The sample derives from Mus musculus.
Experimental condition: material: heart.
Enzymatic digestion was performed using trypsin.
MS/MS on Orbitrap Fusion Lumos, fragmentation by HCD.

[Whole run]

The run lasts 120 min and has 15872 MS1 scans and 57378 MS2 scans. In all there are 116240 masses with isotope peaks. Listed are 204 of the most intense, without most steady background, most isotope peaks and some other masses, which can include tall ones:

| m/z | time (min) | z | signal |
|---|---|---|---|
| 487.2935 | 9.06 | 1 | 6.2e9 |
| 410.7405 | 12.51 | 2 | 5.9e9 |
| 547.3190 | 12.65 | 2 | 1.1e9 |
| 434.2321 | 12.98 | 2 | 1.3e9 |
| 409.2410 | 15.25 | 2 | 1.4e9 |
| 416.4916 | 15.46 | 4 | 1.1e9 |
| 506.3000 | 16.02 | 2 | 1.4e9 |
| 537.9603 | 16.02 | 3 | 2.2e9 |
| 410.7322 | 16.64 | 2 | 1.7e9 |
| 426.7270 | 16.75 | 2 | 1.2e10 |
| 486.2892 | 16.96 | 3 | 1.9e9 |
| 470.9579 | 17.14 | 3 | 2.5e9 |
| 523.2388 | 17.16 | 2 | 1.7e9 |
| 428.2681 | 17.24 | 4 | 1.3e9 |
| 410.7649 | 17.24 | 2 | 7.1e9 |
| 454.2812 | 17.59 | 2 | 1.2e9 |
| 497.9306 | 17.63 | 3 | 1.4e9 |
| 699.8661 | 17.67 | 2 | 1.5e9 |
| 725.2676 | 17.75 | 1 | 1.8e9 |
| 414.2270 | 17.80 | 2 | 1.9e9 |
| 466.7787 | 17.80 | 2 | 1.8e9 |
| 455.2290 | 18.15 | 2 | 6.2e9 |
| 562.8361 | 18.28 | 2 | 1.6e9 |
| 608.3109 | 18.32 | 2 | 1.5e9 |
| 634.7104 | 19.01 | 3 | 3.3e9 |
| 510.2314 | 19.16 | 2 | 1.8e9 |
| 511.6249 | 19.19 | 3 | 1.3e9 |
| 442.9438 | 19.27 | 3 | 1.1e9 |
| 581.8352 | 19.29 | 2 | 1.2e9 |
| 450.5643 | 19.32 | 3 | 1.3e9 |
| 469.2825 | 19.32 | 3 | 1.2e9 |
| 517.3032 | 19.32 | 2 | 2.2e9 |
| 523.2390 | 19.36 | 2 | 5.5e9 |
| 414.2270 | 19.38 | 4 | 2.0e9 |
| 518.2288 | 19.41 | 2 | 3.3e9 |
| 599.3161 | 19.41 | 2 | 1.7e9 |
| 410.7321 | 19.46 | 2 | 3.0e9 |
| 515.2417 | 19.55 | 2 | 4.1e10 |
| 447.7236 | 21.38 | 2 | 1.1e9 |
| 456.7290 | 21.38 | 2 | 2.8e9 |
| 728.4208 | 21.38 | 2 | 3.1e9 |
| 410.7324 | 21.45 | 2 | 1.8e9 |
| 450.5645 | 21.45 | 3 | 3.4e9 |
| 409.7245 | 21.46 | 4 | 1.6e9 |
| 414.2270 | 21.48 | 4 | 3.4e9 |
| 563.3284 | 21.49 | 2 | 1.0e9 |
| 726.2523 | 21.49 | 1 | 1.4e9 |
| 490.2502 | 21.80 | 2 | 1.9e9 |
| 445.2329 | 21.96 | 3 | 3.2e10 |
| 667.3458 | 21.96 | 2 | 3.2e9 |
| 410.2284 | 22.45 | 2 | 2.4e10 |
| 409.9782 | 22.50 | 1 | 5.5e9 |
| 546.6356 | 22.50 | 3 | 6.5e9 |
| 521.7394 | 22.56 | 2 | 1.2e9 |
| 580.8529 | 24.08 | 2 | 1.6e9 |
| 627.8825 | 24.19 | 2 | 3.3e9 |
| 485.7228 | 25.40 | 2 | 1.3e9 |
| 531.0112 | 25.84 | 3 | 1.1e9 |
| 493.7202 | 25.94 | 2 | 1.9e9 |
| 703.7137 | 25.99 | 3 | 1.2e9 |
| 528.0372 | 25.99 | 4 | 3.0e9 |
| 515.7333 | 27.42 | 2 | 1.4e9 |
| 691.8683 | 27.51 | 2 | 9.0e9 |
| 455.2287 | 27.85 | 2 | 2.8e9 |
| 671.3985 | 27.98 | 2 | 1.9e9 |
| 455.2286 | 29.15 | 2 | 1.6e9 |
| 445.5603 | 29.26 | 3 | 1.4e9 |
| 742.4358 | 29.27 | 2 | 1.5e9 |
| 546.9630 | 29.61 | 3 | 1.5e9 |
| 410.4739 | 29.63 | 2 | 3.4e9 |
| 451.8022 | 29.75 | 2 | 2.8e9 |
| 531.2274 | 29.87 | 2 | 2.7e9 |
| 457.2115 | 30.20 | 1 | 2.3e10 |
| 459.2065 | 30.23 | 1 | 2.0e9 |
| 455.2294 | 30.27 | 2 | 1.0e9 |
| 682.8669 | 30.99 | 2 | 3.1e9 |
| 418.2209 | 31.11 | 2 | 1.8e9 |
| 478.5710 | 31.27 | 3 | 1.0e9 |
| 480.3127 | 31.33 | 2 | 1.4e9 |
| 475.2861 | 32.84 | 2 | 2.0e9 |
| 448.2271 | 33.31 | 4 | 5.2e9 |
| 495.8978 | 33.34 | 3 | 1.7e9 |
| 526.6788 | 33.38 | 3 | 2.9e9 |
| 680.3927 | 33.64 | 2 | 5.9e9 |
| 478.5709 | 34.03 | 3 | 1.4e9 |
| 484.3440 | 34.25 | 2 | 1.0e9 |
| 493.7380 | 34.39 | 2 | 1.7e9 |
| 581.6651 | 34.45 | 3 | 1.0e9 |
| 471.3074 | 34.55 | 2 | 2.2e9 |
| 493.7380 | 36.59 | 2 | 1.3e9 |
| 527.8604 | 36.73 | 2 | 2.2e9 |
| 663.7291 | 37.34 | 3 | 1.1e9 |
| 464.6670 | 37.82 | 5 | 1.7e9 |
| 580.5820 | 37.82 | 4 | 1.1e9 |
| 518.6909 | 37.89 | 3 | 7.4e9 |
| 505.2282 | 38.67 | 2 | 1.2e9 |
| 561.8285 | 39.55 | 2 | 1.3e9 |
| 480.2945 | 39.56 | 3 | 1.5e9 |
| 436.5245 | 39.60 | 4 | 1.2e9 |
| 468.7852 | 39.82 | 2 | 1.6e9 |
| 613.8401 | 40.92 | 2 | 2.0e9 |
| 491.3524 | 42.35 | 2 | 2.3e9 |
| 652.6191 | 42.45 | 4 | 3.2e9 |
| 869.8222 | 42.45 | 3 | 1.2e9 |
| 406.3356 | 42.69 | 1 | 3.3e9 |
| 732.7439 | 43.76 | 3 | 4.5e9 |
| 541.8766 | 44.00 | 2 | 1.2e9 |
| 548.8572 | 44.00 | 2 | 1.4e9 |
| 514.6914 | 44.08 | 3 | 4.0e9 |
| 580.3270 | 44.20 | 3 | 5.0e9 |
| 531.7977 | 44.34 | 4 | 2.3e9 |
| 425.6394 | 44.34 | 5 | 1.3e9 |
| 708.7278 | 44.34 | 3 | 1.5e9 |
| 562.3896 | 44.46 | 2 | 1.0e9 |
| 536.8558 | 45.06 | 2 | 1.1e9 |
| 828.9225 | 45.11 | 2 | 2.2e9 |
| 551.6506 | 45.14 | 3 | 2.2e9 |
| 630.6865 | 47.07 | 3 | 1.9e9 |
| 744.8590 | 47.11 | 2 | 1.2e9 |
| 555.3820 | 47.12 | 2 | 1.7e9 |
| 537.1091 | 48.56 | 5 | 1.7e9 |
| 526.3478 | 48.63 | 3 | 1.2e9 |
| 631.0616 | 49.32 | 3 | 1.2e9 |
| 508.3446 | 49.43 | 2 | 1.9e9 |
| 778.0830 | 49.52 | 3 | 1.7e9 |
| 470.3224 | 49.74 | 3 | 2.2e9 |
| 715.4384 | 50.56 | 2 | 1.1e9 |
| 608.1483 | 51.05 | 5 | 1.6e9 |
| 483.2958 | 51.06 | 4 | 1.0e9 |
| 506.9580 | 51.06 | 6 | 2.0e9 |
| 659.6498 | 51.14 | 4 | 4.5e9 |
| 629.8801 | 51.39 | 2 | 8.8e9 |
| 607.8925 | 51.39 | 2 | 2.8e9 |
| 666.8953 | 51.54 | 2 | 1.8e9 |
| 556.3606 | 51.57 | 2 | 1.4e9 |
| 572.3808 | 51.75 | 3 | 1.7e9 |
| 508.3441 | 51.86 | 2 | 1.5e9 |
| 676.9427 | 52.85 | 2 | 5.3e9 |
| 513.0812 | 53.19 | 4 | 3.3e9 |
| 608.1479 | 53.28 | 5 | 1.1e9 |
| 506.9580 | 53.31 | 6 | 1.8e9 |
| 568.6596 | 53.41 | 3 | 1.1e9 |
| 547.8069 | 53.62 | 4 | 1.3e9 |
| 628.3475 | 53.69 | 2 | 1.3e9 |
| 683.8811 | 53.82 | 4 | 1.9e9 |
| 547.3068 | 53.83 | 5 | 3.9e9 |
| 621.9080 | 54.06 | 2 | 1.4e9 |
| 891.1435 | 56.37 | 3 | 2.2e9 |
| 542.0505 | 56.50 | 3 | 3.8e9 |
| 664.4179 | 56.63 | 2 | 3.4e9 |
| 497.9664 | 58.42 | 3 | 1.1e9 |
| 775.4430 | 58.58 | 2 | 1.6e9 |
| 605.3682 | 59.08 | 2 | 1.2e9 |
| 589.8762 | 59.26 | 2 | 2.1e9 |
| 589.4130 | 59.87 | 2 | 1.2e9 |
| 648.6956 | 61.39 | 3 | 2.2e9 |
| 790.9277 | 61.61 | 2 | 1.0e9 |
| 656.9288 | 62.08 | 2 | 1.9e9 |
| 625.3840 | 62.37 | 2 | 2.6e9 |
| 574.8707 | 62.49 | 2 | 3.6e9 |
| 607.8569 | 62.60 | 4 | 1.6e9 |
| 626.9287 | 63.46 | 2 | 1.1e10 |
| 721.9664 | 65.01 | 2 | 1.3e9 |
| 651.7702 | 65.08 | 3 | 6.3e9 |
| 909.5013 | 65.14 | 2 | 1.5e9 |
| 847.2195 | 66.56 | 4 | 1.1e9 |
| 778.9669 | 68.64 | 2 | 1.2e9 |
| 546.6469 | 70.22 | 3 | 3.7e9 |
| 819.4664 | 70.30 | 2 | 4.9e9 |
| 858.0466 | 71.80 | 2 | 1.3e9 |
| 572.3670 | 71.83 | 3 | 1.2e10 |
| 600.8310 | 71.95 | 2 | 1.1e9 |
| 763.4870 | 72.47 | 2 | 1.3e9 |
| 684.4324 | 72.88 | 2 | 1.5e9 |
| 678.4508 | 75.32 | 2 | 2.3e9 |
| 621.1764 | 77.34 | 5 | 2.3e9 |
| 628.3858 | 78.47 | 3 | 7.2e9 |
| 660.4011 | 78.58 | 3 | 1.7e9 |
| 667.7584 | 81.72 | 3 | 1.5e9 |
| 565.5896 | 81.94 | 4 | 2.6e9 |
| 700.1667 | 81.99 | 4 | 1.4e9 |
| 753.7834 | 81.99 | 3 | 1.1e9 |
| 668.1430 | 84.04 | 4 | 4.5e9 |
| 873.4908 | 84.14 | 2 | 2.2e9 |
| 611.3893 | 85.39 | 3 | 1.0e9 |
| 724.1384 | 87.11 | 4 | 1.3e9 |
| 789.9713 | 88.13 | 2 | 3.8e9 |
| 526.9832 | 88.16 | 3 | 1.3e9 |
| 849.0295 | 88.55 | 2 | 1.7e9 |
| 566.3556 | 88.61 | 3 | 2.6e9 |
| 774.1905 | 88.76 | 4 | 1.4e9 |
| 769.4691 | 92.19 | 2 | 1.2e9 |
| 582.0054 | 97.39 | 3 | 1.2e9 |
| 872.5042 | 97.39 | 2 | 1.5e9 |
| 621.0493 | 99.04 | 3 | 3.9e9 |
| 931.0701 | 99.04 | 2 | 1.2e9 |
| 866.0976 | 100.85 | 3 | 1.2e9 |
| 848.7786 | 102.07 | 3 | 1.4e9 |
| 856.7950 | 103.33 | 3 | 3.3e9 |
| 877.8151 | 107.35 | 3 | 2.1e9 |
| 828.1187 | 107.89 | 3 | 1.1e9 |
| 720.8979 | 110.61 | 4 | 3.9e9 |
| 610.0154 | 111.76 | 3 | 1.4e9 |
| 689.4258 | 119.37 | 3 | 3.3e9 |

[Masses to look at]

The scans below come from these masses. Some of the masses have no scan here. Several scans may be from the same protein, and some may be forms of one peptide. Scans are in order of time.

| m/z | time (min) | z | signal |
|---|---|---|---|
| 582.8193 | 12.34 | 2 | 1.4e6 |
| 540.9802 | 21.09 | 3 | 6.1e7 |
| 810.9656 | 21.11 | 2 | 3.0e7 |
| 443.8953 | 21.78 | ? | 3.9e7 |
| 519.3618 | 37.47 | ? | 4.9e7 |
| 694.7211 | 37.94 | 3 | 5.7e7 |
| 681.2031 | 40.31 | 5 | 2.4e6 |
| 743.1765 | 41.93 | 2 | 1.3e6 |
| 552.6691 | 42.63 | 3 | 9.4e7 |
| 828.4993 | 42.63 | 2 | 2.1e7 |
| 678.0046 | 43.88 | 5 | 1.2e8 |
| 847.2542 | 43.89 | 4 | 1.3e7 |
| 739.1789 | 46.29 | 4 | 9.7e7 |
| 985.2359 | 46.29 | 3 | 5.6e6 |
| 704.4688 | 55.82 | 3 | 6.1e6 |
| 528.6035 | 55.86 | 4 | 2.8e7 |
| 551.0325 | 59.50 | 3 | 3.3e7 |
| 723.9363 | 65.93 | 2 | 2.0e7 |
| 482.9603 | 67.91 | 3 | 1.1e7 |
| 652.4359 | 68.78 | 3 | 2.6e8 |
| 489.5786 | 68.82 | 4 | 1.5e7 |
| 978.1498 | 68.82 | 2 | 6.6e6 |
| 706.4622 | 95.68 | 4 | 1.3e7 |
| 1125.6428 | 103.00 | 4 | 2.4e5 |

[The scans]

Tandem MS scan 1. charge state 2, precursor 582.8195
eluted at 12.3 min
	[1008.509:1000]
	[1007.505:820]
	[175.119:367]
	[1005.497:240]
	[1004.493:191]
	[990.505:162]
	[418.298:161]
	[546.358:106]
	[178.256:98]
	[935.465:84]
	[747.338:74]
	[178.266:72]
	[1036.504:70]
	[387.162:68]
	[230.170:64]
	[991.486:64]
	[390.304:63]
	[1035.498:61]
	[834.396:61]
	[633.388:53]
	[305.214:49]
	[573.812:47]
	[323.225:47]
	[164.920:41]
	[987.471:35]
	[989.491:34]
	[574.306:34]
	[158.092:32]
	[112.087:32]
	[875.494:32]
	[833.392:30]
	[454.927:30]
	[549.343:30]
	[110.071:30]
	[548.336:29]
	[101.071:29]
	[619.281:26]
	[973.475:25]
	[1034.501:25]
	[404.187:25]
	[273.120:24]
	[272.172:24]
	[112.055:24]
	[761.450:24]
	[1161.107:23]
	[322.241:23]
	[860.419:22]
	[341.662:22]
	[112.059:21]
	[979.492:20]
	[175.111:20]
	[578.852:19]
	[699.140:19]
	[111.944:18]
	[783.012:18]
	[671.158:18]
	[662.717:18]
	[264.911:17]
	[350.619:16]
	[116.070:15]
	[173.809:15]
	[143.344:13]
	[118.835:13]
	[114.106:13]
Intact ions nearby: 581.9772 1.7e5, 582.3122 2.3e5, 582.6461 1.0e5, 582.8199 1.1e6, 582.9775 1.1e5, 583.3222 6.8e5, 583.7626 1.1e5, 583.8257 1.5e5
Fragment matches:
- y1 +R, 175.119
- y3 +ND, 404.187
- y5 +SQ, 619.281
- y6 +Q, 747.338
- b1 +(tmtpro)-I, 418.298
- b2 +Q, 546.358
- b3 +S, 633.388
- b4 +Q, 761.450
- b5 +N, 875.494
- b6 +D, 990.505
- y1-NH3, 158.092
- y2-NH3, 273.120
- y3-NH3, 387.162
- a1, 390.304
- p-H2O^2, 573.812
- p-NH3^2, 574.306
- immonium Q, 101.071
- immonium R-NH3, 112.087
- cleaved tag, 305.214
Candidates, best first:
  (tmtpro)-IQSQNDR	0.99
From: Leucine--tRNA ligase, cytoplasmic (Lars1, Q8BMJ2)

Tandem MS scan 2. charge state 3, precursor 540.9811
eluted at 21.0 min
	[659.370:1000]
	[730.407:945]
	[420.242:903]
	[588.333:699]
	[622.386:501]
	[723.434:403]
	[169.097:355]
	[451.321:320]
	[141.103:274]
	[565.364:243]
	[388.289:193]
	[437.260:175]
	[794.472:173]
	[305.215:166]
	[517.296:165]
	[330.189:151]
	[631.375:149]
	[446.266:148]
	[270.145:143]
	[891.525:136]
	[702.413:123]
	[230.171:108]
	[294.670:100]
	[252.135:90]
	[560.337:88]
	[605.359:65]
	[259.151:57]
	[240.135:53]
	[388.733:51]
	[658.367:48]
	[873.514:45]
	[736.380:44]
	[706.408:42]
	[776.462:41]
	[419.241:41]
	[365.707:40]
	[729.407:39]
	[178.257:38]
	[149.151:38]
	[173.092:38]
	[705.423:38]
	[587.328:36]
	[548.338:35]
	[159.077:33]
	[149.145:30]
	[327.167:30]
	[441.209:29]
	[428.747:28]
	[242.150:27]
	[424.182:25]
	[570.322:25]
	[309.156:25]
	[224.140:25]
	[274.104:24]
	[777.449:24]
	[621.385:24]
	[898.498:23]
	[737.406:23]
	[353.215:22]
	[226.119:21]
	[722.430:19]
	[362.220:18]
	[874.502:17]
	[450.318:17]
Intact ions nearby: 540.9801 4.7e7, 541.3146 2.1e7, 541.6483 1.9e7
Fragment matches:
- y1 +K(tmtpro), 451.321
- y2 +N, 565.364
- y3 +G, 622.386
- y4 +T, 723.434
- y4^2, 362.220
- y5 +A, 794.472
- y6 +P, 891.525
- y6^2, 446.266
- b1 +(tmtpro)-D, 420.242
- b2 +P, 517.296
- b3 +A, 588.333
- b4 +A, 659.370
- b5 +A, 730.407
- b7 +PA, 898.498
- y2-NH3, 548.338
- y3-NH3, 605.359
- y4-H2O, 705.423
- y4-NH3, 706.408
- y4-H2O^2, 353.215
- y5-H2O, 776.462
- y5-NH3, 777.449
- y5-H2O^2, 388.733
- y6-H2O, 873.514
- y6-NH3, 874.502
- y6-H2O^2, 437.260
- b3-H2O, 570.322
- a3, 560.337
- a4, 631.375
- a5, 702.413
- internal PA-CO, 141.103
- internal TG, 159.077
- internal PA, 169.097
- internal AT, 173.092
- internal PAA, 240.135
- internal PAT-H2O, 252.135
- internal PAT, 270.145
- internal PATG, 327.167
- internal PATGN, 441.209
- cleaved tag, 305.215
Candidates, best first:
  (tmtpro)-DPAAAPATGNK(tmtpro)	0.99
From: 2-oxoglutarate dehydrogenase complex component E1 (Ogdh, Q60597)

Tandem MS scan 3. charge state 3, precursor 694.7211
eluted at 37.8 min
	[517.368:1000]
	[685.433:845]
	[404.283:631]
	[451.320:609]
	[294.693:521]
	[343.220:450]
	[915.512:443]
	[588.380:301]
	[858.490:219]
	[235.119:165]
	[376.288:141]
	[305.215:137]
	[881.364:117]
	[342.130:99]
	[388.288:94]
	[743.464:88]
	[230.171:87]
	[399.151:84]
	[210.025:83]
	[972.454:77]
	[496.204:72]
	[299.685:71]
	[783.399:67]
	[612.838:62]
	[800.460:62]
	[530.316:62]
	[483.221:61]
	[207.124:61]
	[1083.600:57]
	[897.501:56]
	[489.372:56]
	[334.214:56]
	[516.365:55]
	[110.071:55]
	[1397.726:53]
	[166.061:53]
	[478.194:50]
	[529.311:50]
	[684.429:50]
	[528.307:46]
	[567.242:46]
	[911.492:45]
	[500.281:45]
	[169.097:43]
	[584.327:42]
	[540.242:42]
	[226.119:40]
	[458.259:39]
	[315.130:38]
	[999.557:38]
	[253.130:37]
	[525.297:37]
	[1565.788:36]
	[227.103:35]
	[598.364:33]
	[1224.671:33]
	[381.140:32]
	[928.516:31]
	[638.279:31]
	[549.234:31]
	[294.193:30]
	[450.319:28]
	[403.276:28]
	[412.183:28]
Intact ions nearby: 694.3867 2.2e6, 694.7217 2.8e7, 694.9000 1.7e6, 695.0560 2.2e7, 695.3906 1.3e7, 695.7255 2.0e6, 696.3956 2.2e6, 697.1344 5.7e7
Fragment matches:
- y1 +K(tmtpro), 451.320
- y2 +H, 588.380
- y2^2, 294.693
- y3 +P, 685.433
- y3^2, 343.220
- y4 +D, 800.460
- y5 +Q, 928.516
- y6 +A, 999.557
- y6^2, 500.281
- y8^2 +PA, 584.327
- y9 +G, 1224.671
- y9^2, 612.838
- y12 +PEN(deam), 1565.788
- y12^2, 783.399
- b1 +(tmtpro)-V, 404.283
- b2 +I, 517.368
- b4 +PE, 743.464
- b5 +N(deam), 858.490
- b6 +G, 915.512
- b8 +PA, 1083.600
- b11 +AQD, 1397.726
- y5-NH3, 911.492
- b6-H2O, 897.501
- a1, 376.288
- a2, 489.372
- internal PA, 169.097
- internal PH-CO, 207.124
- internal GPA, 226.119
- internal PE, 227.103
- internal PH, 235.119
- internal AQD, 315.130
- internal PEN(deam), 342.130
- internal PEN(deam)G, 399.151
- internal AQDP, 412.183
- internal PAAQD, 483.221
- internal PEN(deam)GP, 496.204
- internal PEN(deam)GPA, 567.242
- immonium H, 110.071
- cleaved tag, 305.215
Candidates, best first:
  (tmtpro)-VIPEN(deam)GPAAQDPHK(tmtpro)	0.99
From: 2-oxoglutarate dehydrogenase complex component E1 (Ogdh, Q60597)

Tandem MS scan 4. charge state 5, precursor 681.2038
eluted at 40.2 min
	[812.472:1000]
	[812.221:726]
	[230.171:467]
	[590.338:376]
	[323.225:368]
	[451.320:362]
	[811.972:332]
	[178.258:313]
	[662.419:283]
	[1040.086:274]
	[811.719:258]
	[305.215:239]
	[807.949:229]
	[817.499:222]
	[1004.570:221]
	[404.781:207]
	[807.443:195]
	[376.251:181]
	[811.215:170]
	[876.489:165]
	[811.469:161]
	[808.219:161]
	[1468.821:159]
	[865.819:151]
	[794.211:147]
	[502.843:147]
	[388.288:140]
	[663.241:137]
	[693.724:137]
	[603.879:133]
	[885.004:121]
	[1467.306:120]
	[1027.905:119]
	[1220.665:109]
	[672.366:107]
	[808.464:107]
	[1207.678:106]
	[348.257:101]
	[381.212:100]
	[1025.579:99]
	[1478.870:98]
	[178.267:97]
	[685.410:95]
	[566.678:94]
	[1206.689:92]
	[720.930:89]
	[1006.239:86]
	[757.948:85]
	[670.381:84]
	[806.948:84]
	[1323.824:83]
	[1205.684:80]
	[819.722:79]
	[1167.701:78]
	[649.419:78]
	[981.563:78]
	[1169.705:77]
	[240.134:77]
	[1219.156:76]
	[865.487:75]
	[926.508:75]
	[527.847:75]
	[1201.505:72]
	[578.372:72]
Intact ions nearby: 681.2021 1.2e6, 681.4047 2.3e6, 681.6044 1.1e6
Fragment matches:
- y1 +K(tmtpro), 451.320
- y4^2 +GNK(tmtpro), 527.847
- y5^2 +T, 578.372
- y7 +PA, 1323.824
- y7^2, 662.419
- y11^2, 817.499
- y19^3, 865.487
- b1 +(tmtpro)-A, 376.251
- b2^2 +K(tmtpro), 404.781
- b4^2 +PV, 502.843
- b5^2 +W(ox), 603.879
- b6^2 +Y, 685.410
- b7^2 +A, 720.930
- b10^2 +GRD, 885.004
- b10^3, 590.338
- b13^2 +PAA, 1004.570
- b14^2 +A, 1040.086
- b14^3, 693.724
- b10-NH3^2, 876.489
- a1, 348.257
- internal PAA, 240.134
- cleaved tag, 305.215
- y19^3 isotope, 865.819
Candidates, best first:
  (tmtpro)-AK(tmtpro)PVW(ox)YAGRDPAAAPATGNK(tmtpro)K(tmtpro)	0.85
From: 2-oxoglutarate dehydrogenase complex component E1 (Ogdh, Q60597)

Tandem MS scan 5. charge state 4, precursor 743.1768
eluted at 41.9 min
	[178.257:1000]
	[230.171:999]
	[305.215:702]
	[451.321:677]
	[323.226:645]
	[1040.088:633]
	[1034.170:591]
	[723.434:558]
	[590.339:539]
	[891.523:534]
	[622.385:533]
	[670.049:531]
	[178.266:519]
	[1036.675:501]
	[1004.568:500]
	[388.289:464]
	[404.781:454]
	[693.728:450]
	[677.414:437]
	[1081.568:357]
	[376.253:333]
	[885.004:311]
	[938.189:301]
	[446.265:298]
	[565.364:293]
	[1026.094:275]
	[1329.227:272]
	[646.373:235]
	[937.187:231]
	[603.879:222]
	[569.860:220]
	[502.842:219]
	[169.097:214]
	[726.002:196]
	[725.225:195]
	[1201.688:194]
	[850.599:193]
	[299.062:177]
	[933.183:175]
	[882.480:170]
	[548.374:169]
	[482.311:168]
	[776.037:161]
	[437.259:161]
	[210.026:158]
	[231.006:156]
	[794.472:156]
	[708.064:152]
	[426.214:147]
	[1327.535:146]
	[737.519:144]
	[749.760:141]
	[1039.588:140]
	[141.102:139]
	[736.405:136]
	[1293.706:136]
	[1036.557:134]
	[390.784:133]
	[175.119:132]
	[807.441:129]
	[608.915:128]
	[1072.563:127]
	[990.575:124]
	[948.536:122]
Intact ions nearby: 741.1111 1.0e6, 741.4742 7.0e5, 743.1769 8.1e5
Against scan 4, the neutral mass is about 432.30 Da lighter. Shared peaks include scan 4's b4^2, b5^2, b10^2, b10^3, b13^2, b14^2, b14^3 and y1. Moved by the same mass, divided by the ion's charge: that scan's y7 to 891.523 (y6 here), y7^2 to 446.265 (y6^2 here).
Fragment matches:
- y1 +K(tmtpro), 451.321
- y2 +N, 565.364
- y3 +G, 622.385
- y4 +T, 723.434
- y5 +A, 794.472
- y6 +P, 891.523
- y6^2, 446.265
- y10, 1201.688
- y15^2, 882.480
- y18^2 +PVW(ox), 1081.568
- b1 +(tmtpro)-A, 376.253
- b2^2 +K(tmtpro), 404.781
- b4^2 +PV, 502.842
- b5^2 +W(ox), 603.879
- b10^2, 885.004
- b10^3, 590.339
- b12^3 +PA, 646.373
- b13^2 +A, 1004.568
- b13^3, 670.049
- b14^2 +A, 1040.088
- b14^3, 693.728
- b16^3 +PA, 749.760
- y6-H2O^2, 437.259
- y18-H2O^2, 1072.563
- internal PA-CO, 141.102
- internal PA, 169.097
- cleaved tag, 305.215
Candidates, best first:
  (tmtpro)-AK(tmtpro)PVW(ox)YAGRDPAAAPATGNK(tmtpro)	0.70
From: 2-oxoglutarate dehydrogenase complex component E1 (Ogdh, Q60597), if the peptide is right

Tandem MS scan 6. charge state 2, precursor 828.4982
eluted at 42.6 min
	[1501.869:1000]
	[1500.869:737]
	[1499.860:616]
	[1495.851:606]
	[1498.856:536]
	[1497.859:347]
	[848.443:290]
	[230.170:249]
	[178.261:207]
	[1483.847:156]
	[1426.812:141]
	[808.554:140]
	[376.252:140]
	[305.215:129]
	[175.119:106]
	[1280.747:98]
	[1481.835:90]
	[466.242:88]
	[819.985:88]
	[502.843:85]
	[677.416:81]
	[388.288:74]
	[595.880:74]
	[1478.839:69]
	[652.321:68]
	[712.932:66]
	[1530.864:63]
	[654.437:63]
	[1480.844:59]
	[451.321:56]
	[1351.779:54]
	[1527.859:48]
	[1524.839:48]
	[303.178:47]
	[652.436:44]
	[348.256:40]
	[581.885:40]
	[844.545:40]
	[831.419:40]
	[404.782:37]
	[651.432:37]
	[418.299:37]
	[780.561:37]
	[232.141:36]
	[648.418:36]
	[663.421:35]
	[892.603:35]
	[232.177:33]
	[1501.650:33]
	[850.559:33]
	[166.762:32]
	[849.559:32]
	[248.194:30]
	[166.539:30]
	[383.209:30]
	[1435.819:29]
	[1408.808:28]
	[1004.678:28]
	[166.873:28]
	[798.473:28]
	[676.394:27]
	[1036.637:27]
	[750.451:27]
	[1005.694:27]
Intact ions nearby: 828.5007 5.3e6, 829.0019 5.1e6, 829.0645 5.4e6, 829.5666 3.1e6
Fragment matches:
- y1 +R, 175.119
- y2 +G, 232.141
- y3 +A, 303.178
- y4 +Y, 466.242
- y5 +W, 652.321
- y7 +PV, 848.443
- y8 +K(tmtpro), 1280.747
- b1 +(tmtpro)-A, 376.252
- b2 +K(tmtpro), 808.554
- b4 +PV, 1004.678
- b4^2, 502.843
- b5^2 +W, 595.880
- b6^2 +Y, 677.416
- b7^2 +A, 712.932
- y7-NH3, 831.419
- a1, 348.256
- a2, 780.561
- p-NH3^2, 819.985
- internal PVW, 383.209
- cleaved tag, 305.215
Candidates, best first:
  (tmtpro)-AK(tmtpro)PVWYAGR	0.99
From: 2-oxoglutarate dehydrogenase complex component E1 (Ogdh, Q60597)

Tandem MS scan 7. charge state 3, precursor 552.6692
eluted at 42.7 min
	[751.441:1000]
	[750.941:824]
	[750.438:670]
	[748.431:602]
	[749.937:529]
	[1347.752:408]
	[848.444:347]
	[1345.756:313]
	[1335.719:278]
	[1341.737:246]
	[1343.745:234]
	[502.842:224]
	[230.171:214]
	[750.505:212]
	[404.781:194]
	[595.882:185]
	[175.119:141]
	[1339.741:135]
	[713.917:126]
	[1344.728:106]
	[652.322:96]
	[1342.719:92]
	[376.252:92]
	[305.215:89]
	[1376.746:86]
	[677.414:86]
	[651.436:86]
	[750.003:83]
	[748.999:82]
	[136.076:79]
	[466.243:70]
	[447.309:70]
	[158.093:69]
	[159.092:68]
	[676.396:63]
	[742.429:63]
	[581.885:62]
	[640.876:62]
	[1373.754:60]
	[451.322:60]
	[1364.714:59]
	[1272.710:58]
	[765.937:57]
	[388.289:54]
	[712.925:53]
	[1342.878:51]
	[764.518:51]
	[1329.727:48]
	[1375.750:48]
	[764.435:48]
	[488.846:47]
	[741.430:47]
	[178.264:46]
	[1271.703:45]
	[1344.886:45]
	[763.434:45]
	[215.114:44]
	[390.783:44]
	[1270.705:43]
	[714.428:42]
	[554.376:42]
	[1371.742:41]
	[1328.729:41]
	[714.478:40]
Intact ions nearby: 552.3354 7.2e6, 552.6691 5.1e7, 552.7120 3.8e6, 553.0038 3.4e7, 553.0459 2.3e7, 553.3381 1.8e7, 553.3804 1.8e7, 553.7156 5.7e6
Same neutral mass as scan 6, at another charge and at about the same time. Shared peaks include that scan's b1, b4^2, b5^2, b6^2, y1, y4, y5 and y7.
Fragment matches:
- y1 +R, 175.119
- y4 +YAG, 466.243
- y5 +W, 652.322
- y7 +PV, 848.444
- y8^2 +K(tmtpro), 640.876
- b1 +(tmtpro)-A, 376.252
- b2^2 +K(tmtpro), 404.781
- b4^2 +PV, 502.842
- b5^2 +W, 595.882
- b6^2 +Y, 677.414
- y1-NH3, 158.093
- y2-NH3, 215.114
- immonium Y, 136.076
- immonium W, 159.092
- cleaved tag, 305.215
Candidates, best first:
  (tmtpro)-AK(tmtpro)PVWYAGR	0.99
From: 2-oxoglutarate dehydrogenase complex component E1 (Ogdh, Q60597)

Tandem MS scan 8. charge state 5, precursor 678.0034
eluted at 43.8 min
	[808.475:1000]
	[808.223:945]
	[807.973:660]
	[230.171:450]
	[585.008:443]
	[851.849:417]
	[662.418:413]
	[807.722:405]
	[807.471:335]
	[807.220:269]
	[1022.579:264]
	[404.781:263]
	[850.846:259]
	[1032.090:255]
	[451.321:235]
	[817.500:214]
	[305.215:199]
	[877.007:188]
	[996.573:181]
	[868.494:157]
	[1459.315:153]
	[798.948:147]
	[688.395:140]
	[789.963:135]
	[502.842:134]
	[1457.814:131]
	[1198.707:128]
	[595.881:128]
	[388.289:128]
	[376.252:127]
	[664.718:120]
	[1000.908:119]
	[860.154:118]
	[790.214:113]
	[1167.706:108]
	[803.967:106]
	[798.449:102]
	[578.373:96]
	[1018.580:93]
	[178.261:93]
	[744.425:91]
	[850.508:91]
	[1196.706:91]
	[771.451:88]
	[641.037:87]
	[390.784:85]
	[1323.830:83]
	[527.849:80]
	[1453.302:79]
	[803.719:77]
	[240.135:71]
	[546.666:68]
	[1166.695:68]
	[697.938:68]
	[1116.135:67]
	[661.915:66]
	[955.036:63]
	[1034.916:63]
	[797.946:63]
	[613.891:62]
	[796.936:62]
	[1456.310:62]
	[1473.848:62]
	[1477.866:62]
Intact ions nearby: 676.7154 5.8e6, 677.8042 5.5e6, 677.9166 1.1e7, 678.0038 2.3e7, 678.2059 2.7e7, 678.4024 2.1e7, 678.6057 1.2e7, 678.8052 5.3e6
Against scan 4, the neutral mass is about 16.00 Da lighter. Recurring here: scan 4's b2^2, b4^2, y1, y4^2, y5^2, y7, y7^2 and y11^2. Moved by the same mass, divided by the ion's charge: scan 4's b5^2 to 595.881, b10^2 to 877.007, b10^3 to 585.008, b13^2 to 996.573, b14^2 to 1032.090.
Fragment matches:
- y1 +K(tmtpro), 451.321
- y4^2 +GNK(tmtpro), 527.849
- y5^2 +T, 578.373
- y6^2 +A, 613.891
- y7 +P, 1323.830
- y7^2, 662.418
- y8^2 +A, 697.938
- y11^2 +PAA, 817.500
- y19^3, 860.154
- b1 +(tmtpro)-A, 376.252
- b2^2 +K(tmtpro), 404.781
- b4^2 +PV, 502.842
- b5^2 +W, 595.881
- b9^3, 546.666
- b10^2 +D, 877.007
- b10^3, 585.008
- b12^3 +PA, 641.037
- b13^2 +A, 996.573
- b13^3, 664.718
- b14^2 +A, 1032.090
- b14^3, 688.395
- b16^2 +PA, 1116.135
- b16^3, 744.425
- b10-NH3^2, 868.494
- internal PAA, 240.135
- cleaved tag, 305.215
Candidates, best first:
  (tmtpro)-AK(tmtpro)PVWYAGRDPAAAPATGNK(tmtpro)K(tmtpro)	0.99
From: 2-oxoglutarate dehydrogenase complex component E1 (Ogdh, Q60597)

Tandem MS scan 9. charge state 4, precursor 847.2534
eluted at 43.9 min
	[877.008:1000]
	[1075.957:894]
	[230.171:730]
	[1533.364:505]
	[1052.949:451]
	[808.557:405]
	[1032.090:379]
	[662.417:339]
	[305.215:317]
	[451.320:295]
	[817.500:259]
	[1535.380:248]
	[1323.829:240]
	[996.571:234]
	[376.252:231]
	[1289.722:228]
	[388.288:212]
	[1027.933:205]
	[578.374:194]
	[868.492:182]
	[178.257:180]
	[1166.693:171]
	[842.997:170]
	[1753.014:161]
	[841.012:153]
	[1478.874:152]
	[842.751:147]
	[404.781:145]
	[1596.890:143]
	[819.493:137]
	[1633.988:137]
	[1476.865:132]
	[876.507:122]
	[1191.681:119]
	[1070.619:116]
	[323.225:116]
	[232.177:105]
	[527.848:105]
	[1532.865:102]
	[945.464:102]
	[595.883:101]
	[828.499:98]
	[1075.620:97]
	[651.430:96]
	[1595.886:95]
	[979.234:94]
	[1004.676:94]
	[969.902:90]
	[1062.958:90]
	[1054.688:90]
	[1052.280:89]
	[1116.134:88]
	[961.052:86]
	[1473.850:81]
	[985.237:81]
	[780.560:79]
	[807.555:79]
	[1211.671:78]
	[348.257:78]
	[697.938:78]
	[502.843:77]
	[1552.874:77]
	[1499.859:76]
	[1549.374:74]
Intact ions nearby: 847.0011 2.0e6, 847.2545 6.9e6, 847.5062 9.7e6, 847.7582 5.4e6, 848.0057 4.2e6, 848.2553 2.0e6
The same neutral mass as scan 8, in a different charge state and at about the same time. The peaks in common include scan 8's b16^2, y1, y4^2, y5^2, y7, y7^2, y8^2 and y11^2.
Fragment matches:
- y1 +K(tmtpro), 451.320
- y4 +GNK(tmtpro), 1054.688
- y4^2, 527.848
- y5^2 +T, 578.374
- y7 +PA, 1323.829
- y7^2, 662.417
- y8^2 +A, 697.938
- y11 +PAA, 1633.988
- y11^2, 817.500
- y19^2, 1289.722
- b1 +(tmtpro)-A, 376.252
- b2 +K(tmtpro), 808.557
- b2^2, 404.781
- b4 +PV, 1004.676
- b4^2, 502.843
- b5^2 +W, 595.883
- b9^2, 819.493
- b10 +D, 1753.014
- b10^2, 877.008
- b12^2 +PA, 961.052
- b13^2 +A, 996.571
- b14^2 +A, 1032.090
- b16^2 +PA, 1116.134
- b20^3, 979.234
- b10-NH3^2, 868.492
- a1, 348.257
- a2, 780.560
- p-H2O^4, 842.751
- p-NH3^4, 842.997
- cleaved tag, 305.215
Candidates, best first:
  (tmtpro)-AK(tmtpro)PVWYAGRDPAAAPATGNK(tmtpro)K(tmtpro)	0.99
From: 2-oxoglutarate dehydrogenase complex component E1 (Ogdh, Q60597)

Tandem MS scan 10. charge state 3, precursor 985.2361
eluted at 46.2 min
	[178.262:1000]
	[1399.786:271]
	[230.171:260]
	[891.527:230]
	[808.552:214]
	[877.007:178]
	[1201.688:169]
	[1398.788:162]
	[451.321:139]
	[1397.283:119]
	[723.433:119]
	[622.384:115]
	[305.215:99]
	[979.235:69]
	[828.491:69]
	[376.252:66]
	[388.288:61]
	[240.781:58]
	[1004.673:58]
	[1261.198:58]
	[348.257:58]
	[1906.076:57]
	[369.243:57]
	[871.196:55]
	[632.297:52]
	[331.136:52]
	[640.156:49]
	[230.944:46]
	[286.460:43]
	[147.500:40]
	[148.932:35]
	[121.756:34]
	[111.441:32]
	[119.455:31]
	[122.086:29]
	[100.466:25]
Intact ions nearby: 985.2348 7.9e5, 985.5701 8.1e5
Compared with scan 8, the neutral mass is about 432.29 Da lighter. Recurring here: scan 8's b1, b10^2 and y1. Shifted by that mass: that scan's y7 to 891.527 (y6 here).
Fragment matches:
- y1 +K(tmtpro), 451.321
- y3 +GN, 622.384
- y4 +T, 723.433
- y6 +PA, 891.527
- y10, 1201.688
- b1 +(tmtpro)-A, 376.252
- b2 +K(tmtpro), 808.552
- b4 +PV, 1004.673
- b10^2, 877.007
- a1, 348.257
- p-H2O^3, 979.235
- cleaved tag, 305.215
Candidates, best first:
  (tmtpro)-AK(tmtpro)PVWYAGRDPAAAPATGNK(tmtpro)	0.90
From: 2-oxoglutarate dehydrogenase complex component E1 (Ogdh, Q60597)

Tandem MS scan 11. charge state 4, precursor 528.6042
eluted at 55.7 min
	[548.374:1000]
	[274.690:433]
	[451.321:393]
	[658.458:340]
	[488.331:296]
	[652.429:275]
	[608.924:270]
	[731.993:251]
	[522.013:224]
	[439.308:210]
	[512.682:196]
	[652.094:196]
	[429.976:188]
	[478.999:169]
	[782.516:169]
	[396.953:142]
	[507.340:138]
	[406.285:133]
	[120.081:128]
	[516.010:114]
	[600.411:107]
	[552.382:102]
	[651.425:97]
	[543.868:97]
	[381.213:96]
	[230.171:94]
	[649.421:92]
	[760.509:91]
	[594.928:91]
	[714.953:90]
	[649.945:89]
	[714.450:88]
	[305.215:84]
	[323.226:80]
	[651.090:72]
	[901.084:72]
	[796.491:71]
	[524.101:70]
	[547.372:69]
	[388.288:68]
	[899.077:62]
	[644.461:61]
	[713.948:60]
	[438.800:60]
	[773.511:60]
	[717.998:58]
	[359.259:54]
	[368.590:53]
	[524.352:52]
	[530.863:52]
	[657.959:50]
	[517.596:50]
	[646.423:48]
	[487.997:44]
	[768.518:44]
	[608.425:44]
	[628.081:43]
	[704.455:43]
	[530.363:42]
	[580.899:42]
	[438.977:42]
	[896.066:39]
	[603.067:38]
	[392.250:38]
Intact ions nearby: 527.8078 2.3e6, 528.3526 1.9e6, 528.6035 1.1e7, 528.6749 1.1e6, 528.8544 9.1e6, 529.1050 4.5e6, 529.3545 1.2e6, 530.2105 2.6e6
Fragment matches:
- y1 +K(tmtpro), 451.321
- y2 +P, 548.374
- y2^2, 274.690
- y3 +T, 649.421
- y4 +F, 796.491
- b4^2, 552.382
- b4^3, 368.590
- b5^2 +I, 608.924
- b5^3, 406.285
- b6^2 +V, 658.458
- b6^3, 439.308
- b7^2 +F, 731.993
- b7^3, 488.331
- b8^2 +T, 782.516
- b8^3, 522.013
- y2-H2O, 530.363
- b2-NH3^2, 438.800
- b4-NH3^2, 543.868
- b5-NH3^2, 600.411
- b6-NH3^2, 649.945
- b8-H2O^2, 773.511
- p-H2O^4, 524.101
- p-NH3^4, 524.352
- immonium F, 120.081
- cleaved tag, 305.215
Candidates, best first:
  (tmtpro)-RK(tmtpro)PLIVFTPK(tmtpro)	0.99
From: 2-oxoglutarate dehydrogenase complex component E1 (Ogdh, Q60597)

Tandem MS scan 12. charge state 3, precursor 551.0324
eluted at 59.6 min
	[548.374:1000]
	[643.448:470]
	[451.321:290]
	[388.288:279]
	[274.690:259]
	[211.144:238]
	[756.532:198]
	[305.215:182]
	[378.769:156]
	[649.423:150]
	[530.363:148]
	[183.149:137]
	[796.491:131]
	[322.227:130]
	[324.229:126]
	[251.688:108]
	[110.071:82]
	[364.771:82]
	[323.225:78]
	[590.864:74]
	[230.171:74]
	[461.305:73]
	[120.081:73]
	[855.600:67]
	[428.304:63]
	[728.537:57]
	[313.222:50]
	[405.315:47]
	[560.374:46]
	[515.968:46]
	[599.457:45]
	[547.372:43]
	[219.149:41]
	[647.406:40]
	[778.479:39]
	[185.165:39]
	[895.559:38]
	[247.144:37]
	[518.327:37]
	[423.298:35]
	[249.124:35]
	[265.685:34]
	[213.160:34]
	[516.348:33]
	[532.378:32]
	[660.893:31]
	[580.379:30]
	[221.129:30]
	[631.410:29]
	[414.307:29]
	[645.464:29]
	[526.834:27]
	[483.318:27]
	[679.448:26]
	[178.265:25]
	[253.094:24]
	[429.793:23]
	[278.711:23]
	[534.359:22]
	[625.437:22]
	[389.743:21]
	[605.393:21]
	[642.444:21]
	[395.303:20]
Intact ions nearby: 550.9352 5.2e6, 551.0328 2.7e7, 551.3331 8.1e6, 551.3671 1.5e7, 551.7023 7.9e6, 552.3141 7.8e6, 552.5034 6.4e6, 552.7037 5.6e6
Compared with scan 11, the neutral mass is about 460.31 Da lighter. Shared peaks include that scan's y1, y2, y2^2, y3 and y4. Shifted by that mass, divided by the ion's charge: scan 11's b4^2 to 322.227 (b3^2 here), b5^2 to 378.769 (b4^2 here), b6^2 to 428.304 (b5^2 here).
Fragment matches:
- y1 +K(tmtpro), 451.321
- y2 +P, 548.374
- y2^2, 274.690
- y3 +T, 649.423
- y4 +F, 796.491
- y5 +V, 895.559
- b2 +K(tmtpro)P, 530.363
- b2^2, 265.685
- b3 +L, 643.448
- b3^2, 322.227
- b4 +I, 756.532
- b4^2, 378.769
- b5 +V, 855.600
- b5^2, 428.304
- y3-H2O, 631.410
- y4-H2O, 778.479
- y4-H2O^2, 389.743
- b3-H2O, 625.437
- b3-H2O^2, 313.222
- a1, 405.315
- a4, 728.537
- internal PL-CO, 183.149
- internal IV-CO, 185.165
- internal PL, 211.144
- internal IV, 213.160
- internal VF-CO, 219.149
- internal FT-CO, 221.129
- internal VF, 247.144
- internal FT, 249.124
- internal PLI, 324.229
- internal PLIV, 423.298
- immonium F, 120.081
- cleaved tag, 305.215
Candidates, best first:
  K(tmtpro)PLIVFTPK(tmtpro)	0.95
From: 2-oxoglutarate dehydrogenase complex component E1 (Ogdh, Q60597)

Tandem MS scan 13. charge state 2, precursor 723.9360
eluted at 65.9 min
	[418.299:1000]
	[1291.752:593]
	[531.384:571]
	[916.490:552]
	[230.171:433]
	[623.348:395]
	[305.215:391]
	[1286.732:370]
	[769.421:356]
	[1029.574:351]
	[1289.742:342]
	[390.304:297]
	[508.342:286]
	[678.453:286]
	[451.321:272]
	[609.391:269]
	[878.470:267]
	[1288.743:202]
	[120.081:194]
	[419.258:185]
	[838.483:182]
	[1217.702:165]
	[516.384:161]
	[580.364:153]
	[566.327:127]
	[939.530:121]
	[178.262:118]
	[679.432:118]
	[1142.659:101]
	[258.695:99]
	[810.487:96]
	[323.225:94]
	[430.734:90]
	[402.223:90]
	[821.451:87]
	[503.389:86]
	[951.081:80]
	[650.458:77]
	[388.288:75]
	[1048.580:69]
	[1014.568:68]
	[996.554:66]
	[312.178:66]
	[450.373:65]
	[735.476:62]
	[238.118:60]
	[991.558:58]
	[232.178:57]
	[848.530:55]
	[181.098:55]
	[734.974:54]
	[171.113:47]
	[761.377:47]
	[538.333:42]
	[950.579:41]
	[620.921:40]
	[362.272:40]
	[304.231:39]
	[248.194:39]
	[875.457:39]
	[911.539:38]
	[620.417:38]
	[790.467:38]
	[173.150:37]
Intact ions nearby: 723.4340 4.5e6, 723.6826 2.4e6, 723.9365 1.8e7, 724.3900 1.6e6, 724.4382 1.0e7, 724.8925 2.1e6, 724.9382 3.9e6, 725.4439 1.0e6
Fragment matches:
- y1 +K(tmtpro), 451.321
- y2 +G, 508.342
- y3 +T, 609.391
- y4 +C(cam), 769.421
- y5 +F, 916.490
- y6 +L, 1029.574
- b1 +(tmtpro)-L, 418.299
- b2 +L, 531.384
- b3 +F, 678.453
- b4 +C(cam), 838.483
- b5 +T, 939.530
- b6 +G, 996.554
- a1, 390.304
- a2, 503.389
- a3, 650.458
- a4, 810.487
- a5, 911.539
- immonium F, 120.081
- cleaved tag, 305.215
Candidates, best first:
  (tmtpro)-LLFC(cam)TGK(tmtpro)	0.50
  (tmtpro)-LIFC(cam)TGK(tmtpro)	0.50
The I/L forms fit the peaks equally well.
From: 2-oxoglutarate dehydrogenase complex component E1 (Ogdh, Q60597)

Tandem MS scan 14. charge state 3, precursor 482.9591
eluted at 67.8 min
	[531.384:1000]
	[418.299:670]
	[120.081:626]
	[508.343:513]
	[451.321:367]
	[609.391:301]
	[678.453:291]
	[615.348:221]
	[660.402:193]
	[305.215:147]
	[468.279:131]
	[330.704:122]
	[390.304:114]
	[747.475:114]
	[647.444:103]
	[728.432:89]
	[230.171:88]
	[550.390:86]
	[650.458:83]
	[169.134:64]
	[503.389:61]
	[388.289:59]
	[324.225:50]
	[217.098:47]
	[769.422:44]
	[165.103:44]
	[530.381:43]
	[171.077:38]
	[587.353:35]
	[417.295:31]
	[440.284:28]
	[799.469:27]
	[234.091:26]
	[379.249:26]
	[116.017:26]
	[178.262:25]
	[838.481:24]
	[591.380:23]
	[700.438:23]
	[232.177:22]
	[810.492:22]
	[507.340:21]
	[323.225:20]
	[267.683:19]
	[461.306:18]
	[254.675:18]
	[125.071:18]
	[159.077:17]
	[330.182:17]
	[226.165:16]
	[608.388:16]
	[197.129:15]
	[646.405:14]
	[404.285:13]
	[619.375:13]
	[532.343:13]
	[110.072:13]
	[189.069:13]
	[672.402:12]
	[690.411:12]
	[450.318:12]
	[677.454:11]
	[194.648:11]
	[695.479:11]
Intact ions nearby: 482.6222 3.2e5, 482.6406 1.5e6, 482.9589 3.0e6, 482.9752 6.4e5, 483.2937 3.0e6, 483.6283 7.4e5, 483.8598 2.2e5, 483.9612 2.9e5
Fragment matches:
- y1 +K(tmtpro), 451.321
- y1^2, 226.165
- y2 +G, 508.343
- y2^2, 254.675
- y3 +T, 609.391
- y4 +C(cam), 769.422
- b1 +(tmtpro)-L, 418.299
- b2 +L, 531.384
- b3 +F, 678.453
- b4 +C(cam), 838.481
- y3-H2O, 591.380
- a1, 390.304
- a2, 503.389
- a3, 650.458
- a4, 810.492
- internal TG, 159.077
- immonium F, 120.081
- cleaved tag, 305.215
Candidates, best first:
  (tmtpro)-LLFC(cam)TGK(tmtpro)	0.50
  (tmtpro)-LIFC(cam)TGK(tmtpro)	0.50
The I/L forms fit the peaks equally well.
From: 2-oxoglutarate dehydrogenase complex component E1 (Ogdh, Q60597)

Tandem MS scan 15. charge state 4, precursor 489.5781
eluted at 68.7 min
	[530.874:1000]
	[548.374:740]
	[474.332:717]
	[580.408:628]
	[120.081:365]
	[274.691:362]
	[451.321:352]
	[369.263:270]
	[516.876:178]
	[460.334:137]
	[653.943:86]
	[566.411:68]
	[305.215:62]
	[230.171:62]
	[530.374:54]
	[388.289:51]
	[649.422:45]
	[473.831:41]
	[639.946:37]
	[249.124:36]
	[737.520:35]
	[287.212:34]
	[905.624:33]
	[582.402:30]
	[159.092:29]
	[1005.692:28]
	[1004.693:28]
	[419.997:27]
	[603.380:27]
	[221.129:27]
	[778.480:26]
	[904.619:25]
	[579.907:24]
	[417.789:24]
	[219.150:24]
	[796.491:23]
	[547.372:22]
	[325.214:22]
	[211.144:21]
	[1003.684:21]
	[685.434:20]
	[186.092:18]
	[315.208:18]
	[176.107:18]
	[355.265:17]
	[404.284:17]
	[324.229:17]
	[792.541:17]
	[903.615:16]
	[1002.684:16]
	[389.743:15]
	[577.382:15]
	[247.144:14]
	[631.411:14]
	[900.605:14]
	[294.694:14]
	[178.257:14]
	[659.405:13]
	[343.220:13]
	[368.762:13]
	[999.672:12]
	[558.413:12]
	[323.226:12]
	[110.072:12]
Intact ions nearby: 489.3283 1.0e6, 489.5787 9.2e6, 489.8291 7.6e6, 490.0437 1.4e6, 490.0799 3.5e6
Relative to scan 12, this peptide measures about 304.21 Da heavier. Shared peaks include that scan's y1, y2, y2^2, y3 and y4. Shifted by that mass, divided by the ion's charge: scan 12's b2^2 to 417.789, b3^2 to 474.332, b4^2 to 530.874, b5^2 to 580.408.
Fragment matches:
- y1 +K(tmtpro), 451.321
- y2 +P, 548.374
- y2^2, 274.691
- y3 +T, 649.422
- y3^2, 325.214
- y4 +F, 796.491
- b1 +(tmtpro)-K(tmtpro), 737.520
- b1^2, 369.263
- b2^2 +P, 417.789
- b3^2 +L, 474.332
- b4^2 +I, 530.874
- b5^2 +V, 580.408
- b6^2 +F, 653.943
- y3-H2O, 631.411
- y4-H2O, 778.480
- y4-H2O^2, 389.743
- internal PL, 211.144
- internal VF-CO, 219.150
- internal FT-CO, 221.129
- internal VF, 247.144
- internal FT, 249.124
- internal PLI, 324.229
- immonium F, 120.081
- cleaved tag, 305.215
Candidates, best first:
  (tmtpro)-K(tmtpro)PLIVFTPK(tmtpro)	0.99
From: 2-oxoglutarate dehydrogenase complex component E1 (Ogdh, Q60597)

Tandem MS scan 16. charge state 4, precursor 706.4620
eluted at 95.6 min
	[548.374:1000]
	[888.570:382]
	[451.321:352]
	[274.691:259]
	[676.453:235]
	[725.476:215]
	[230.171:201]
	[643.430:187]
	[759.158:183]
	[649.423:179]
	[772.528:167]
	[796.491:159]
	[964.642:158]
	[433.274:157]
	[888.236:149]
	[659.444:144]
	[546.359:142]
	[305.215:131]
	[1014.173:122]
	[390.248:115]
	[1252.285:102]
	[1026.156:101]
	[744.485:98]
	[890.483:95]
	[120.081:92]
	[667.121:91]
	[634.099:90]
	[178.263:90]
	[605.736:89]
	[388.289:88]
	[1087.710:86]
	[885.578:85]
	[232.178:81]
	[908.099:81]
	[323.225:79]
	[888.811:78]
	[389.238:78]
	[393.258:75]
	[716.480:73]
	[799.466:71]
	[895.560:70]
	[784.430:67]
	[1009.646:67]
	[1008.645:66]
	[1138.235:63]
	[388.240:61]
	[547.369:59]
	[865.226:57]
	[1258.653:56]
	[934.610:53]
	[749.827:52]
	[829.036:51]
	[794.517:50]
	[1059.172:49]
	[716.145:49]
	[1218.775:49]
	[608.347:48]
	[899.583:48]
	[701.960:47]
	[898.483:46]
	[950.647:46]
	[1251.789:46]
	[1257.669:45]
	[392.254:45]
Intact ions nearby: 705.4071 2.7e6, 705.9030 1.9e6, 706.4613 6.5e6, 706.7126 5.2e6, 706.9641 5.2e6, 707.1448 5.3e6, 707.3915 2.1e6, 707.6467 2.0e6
Against scan 11, the neutral mass is about 711.43 Da heavier. The peaks in common include that scan's y1, y2, y2^2, y3 and y4. Moved by the same mass, divided by the ion's charge: scan 11's b4^2 to 908.099 (b10^2 here), b4^3 to 605.736 (b10^3 here), b5^2 to 964.642 (b11^2 here), b5^3 to 643.430 (b11^3 here), b6^2 to 1014.173 (b12^2 here).
Fragment matches:
- y1 +K(tmtpro), 451.321
- y2 +P, 548.374
- y2^2, 274.691
- y3 +T, 649.423
- y4 +F, 796.491
- y5 +V, 895.560
- y6 +I, 1008.645
- y8 +PL, 1218.775
- y12^2, 1026.156
- b1 +(tmtpro)-Q, 433.274
- b2 +I, 546.359
- b3 +L, 659.444
- b4 +L, 772.528
- b10^2, 908.099
- b10^3, 605.736
- b11^2 +I, 964.642
- b11^3, 643.430
- b12^2 +V, 1014.173
- b12^3, 676.453
- b13^2 +F, 1087.710
- b13^3, 725.476
- b14^2 +T, 1138.235
- b14^3, 759.158
- b8-NH3^2, 794.517
- b10-NH3^2, 899.583
- p-H2O^4, 701.960
- immonium F, 120.081
- cleaved tag, 305.215
- y6 isotope, 1009.646
Candidates, best first:
  (tmtpro)-QILLPFRK(tmtpro)PLIVFTPK(tmtpro)	0.99
From: 2-oxoglutarate dehydrogenase complex component E1 (Ogdh, Q60597)

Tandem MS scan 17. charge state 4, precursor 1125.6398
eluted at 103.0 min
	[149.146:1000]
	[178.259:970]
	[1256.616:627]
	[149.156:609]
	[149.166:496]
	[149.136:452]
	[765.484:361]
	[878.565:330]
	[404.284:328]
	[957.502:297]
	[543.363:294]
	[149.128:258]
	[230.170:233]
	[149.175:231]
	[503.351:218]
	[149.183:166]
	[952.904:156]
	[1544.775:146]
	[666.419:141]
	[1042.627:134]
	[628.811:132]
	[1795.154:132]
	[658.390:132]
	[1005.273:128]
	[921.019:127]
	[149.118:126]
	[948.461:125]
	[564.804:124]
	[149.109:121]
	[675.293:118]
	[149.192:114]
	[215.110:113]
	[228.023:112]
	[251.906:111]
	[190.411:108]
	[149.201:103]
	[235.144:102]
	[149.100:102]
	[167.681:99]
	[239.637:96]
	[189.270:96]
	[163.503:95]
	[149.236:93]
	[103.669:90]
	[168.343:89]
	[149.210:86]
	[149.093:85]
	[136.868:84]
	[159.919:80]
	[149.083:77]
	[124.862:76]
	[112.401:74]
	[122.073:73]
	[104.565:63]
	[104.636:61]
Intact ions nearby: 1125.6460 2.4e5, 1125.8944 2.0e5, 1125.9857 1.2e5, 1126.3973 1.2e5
Fragment matches:
- y5, 543.363
- y6 +D, 658.390
- y9 +SPD, 957.502
- y12 +PSD, 1256.616
- y12^2, 628.811
- b1 +(tmtpro)-V, 404.284
- b2 +V, 503.351
- b3 +Y, 666.419
- b4 +V, 765.484
- b5 +L, 878.565
- b18^3, 952.904
Candidates, best first:
  (tmtpro)-VVYVLPMLTIK(tmtpro)EDK(tmtpro)GTGVVTSVPSDSPDDLAALR with an M+1 precursor	0.90
From: Leucine--tRNA ligase, cytoplasmic (Lars1, Q8BMJ2)

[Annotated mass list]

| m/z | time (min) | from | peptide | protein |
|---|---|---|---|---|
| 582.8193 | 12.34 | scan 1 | (tmtpro)-IQSQNDR | Lars1 |
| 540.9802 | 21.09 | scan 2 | (tmtpro)-DPAAAPATGNK(tmtpro) | Ogdh |
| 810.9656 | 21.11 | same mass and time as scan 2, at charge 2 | (tmtpro)-DPAAAPATGNK(tmtpro) | Ogdh |
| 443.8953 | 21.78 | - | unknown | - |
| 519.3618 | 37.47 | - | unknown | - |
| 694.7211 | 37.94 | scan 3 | (tmtpro)-VIPEN(deam)GPAAQDPHK(tmtpro) | Ogdh |
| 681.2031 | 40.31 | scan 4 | (tmtpro)-AK(tmtpro)PVW(ox)YAGRDPAAAPATGNK(tmtpro)K(tmtpro) | Ogdh |
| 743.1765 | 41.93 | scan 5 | (tmtpro)-AK(tmtpro)PVW(ox)YAGRDPAAAPATGNK(tmtpro) (uncertain) | Ogdh, if the peptide is right |
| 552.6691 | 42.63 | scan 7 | (tmtpro)-AK(tmtpro)PVWYAGR | Ogdh |
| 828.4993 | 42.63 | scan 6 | (tmtpro)-AK(tmtpro)PVWYAGR | Ogdh |
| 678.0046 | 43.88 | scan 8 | (tmtpro)-AK(tmtpro)PVWYAGRDPAAAPATGNK(tmtpro)K(tmtpro) | Ogdh |
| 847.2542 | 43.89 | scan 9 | (tmtpro)-AK(tmtpro)PVWYAGRDPAAAPATGNK(tmtpro)K(tmtpro) | Ogdh |
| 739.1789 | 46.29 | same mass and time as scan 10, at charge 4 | (tmtpro)-AK(tmtpro)PVWYAGRDPAAAPATGNK(tmtpro) | Ogdh |
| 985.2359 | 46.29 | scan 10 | (tmtpro)-AK(tmtpro)PVWYAGRDPAAAPATGNK(tmtpro) | Ogdh |
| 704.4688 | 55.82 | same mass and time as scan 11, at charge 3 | (tmtpro)-RK(tmtpro)PLIVFTPK(tmtpro) | Ogdh |
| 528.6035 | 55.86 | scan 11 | (tmtpro)-RK(tmtpro)PLIVFTPK(tmtpro) | Ogdh |
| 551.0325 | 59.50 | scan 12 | K(tmtpro)PLIVFTPK(tmtpro) | Ogdh |
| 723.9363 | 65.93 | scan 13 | (tmtpro)-LLFC(cam)TGK(tmtpro) (I or L uncertain) | Ogdh |
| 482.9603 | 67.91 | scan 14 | (tmtpro)-LLFC(cam)TGK(tmtpro) (I or L uncertain) | Ogdh |
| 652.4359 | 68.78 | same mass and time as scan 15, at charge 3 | (tmtpro)-K(tmtpro)PLIVFTPK(tmtpro) | Ogdh |
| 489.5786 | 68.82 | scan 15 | (tmtpro)-K(tmtpro)PLIVFTPK(tmtpro) | Ogdh |
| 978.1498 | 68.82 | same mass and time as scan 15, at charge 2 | (tmtpro)-K(tmtpro)PLIVFTPK(tmtpro) | Ogdh |
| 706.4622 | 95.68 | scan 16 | (tmtpro)-QILLPFRK(tmtpro)PLIVFTPK(tmtpro) | Ogdh |
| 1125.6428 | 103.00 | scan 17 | (tmtpro)-VVYVLPMLTIK(tmtpro)EDK(tmtpro)GTGVVTSVPSDSPDDLAALR with an M+1 precursor | Lars1 |

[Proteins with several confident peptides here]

- Scans 1 and 17: 2 peptides of Leucine--tRNA ligase, cytoplasmic (Lars1, Q8BMJ2). These scans cover residues 373-406 and 453-459 of its 1178 residues.
- Scans 2, 3, 4, 6, 7, 8, 9, 10, 11, 12, 13, 14, 15 and 16: 9 peptides of 2-oxoglutarate dehydrogenase complex component E1 (Ogdh, Q60597). These scans cover residues 845-860, 884-897, 901-907 and 980-1000 of its 1023 residues. Scan 5 may belong here too.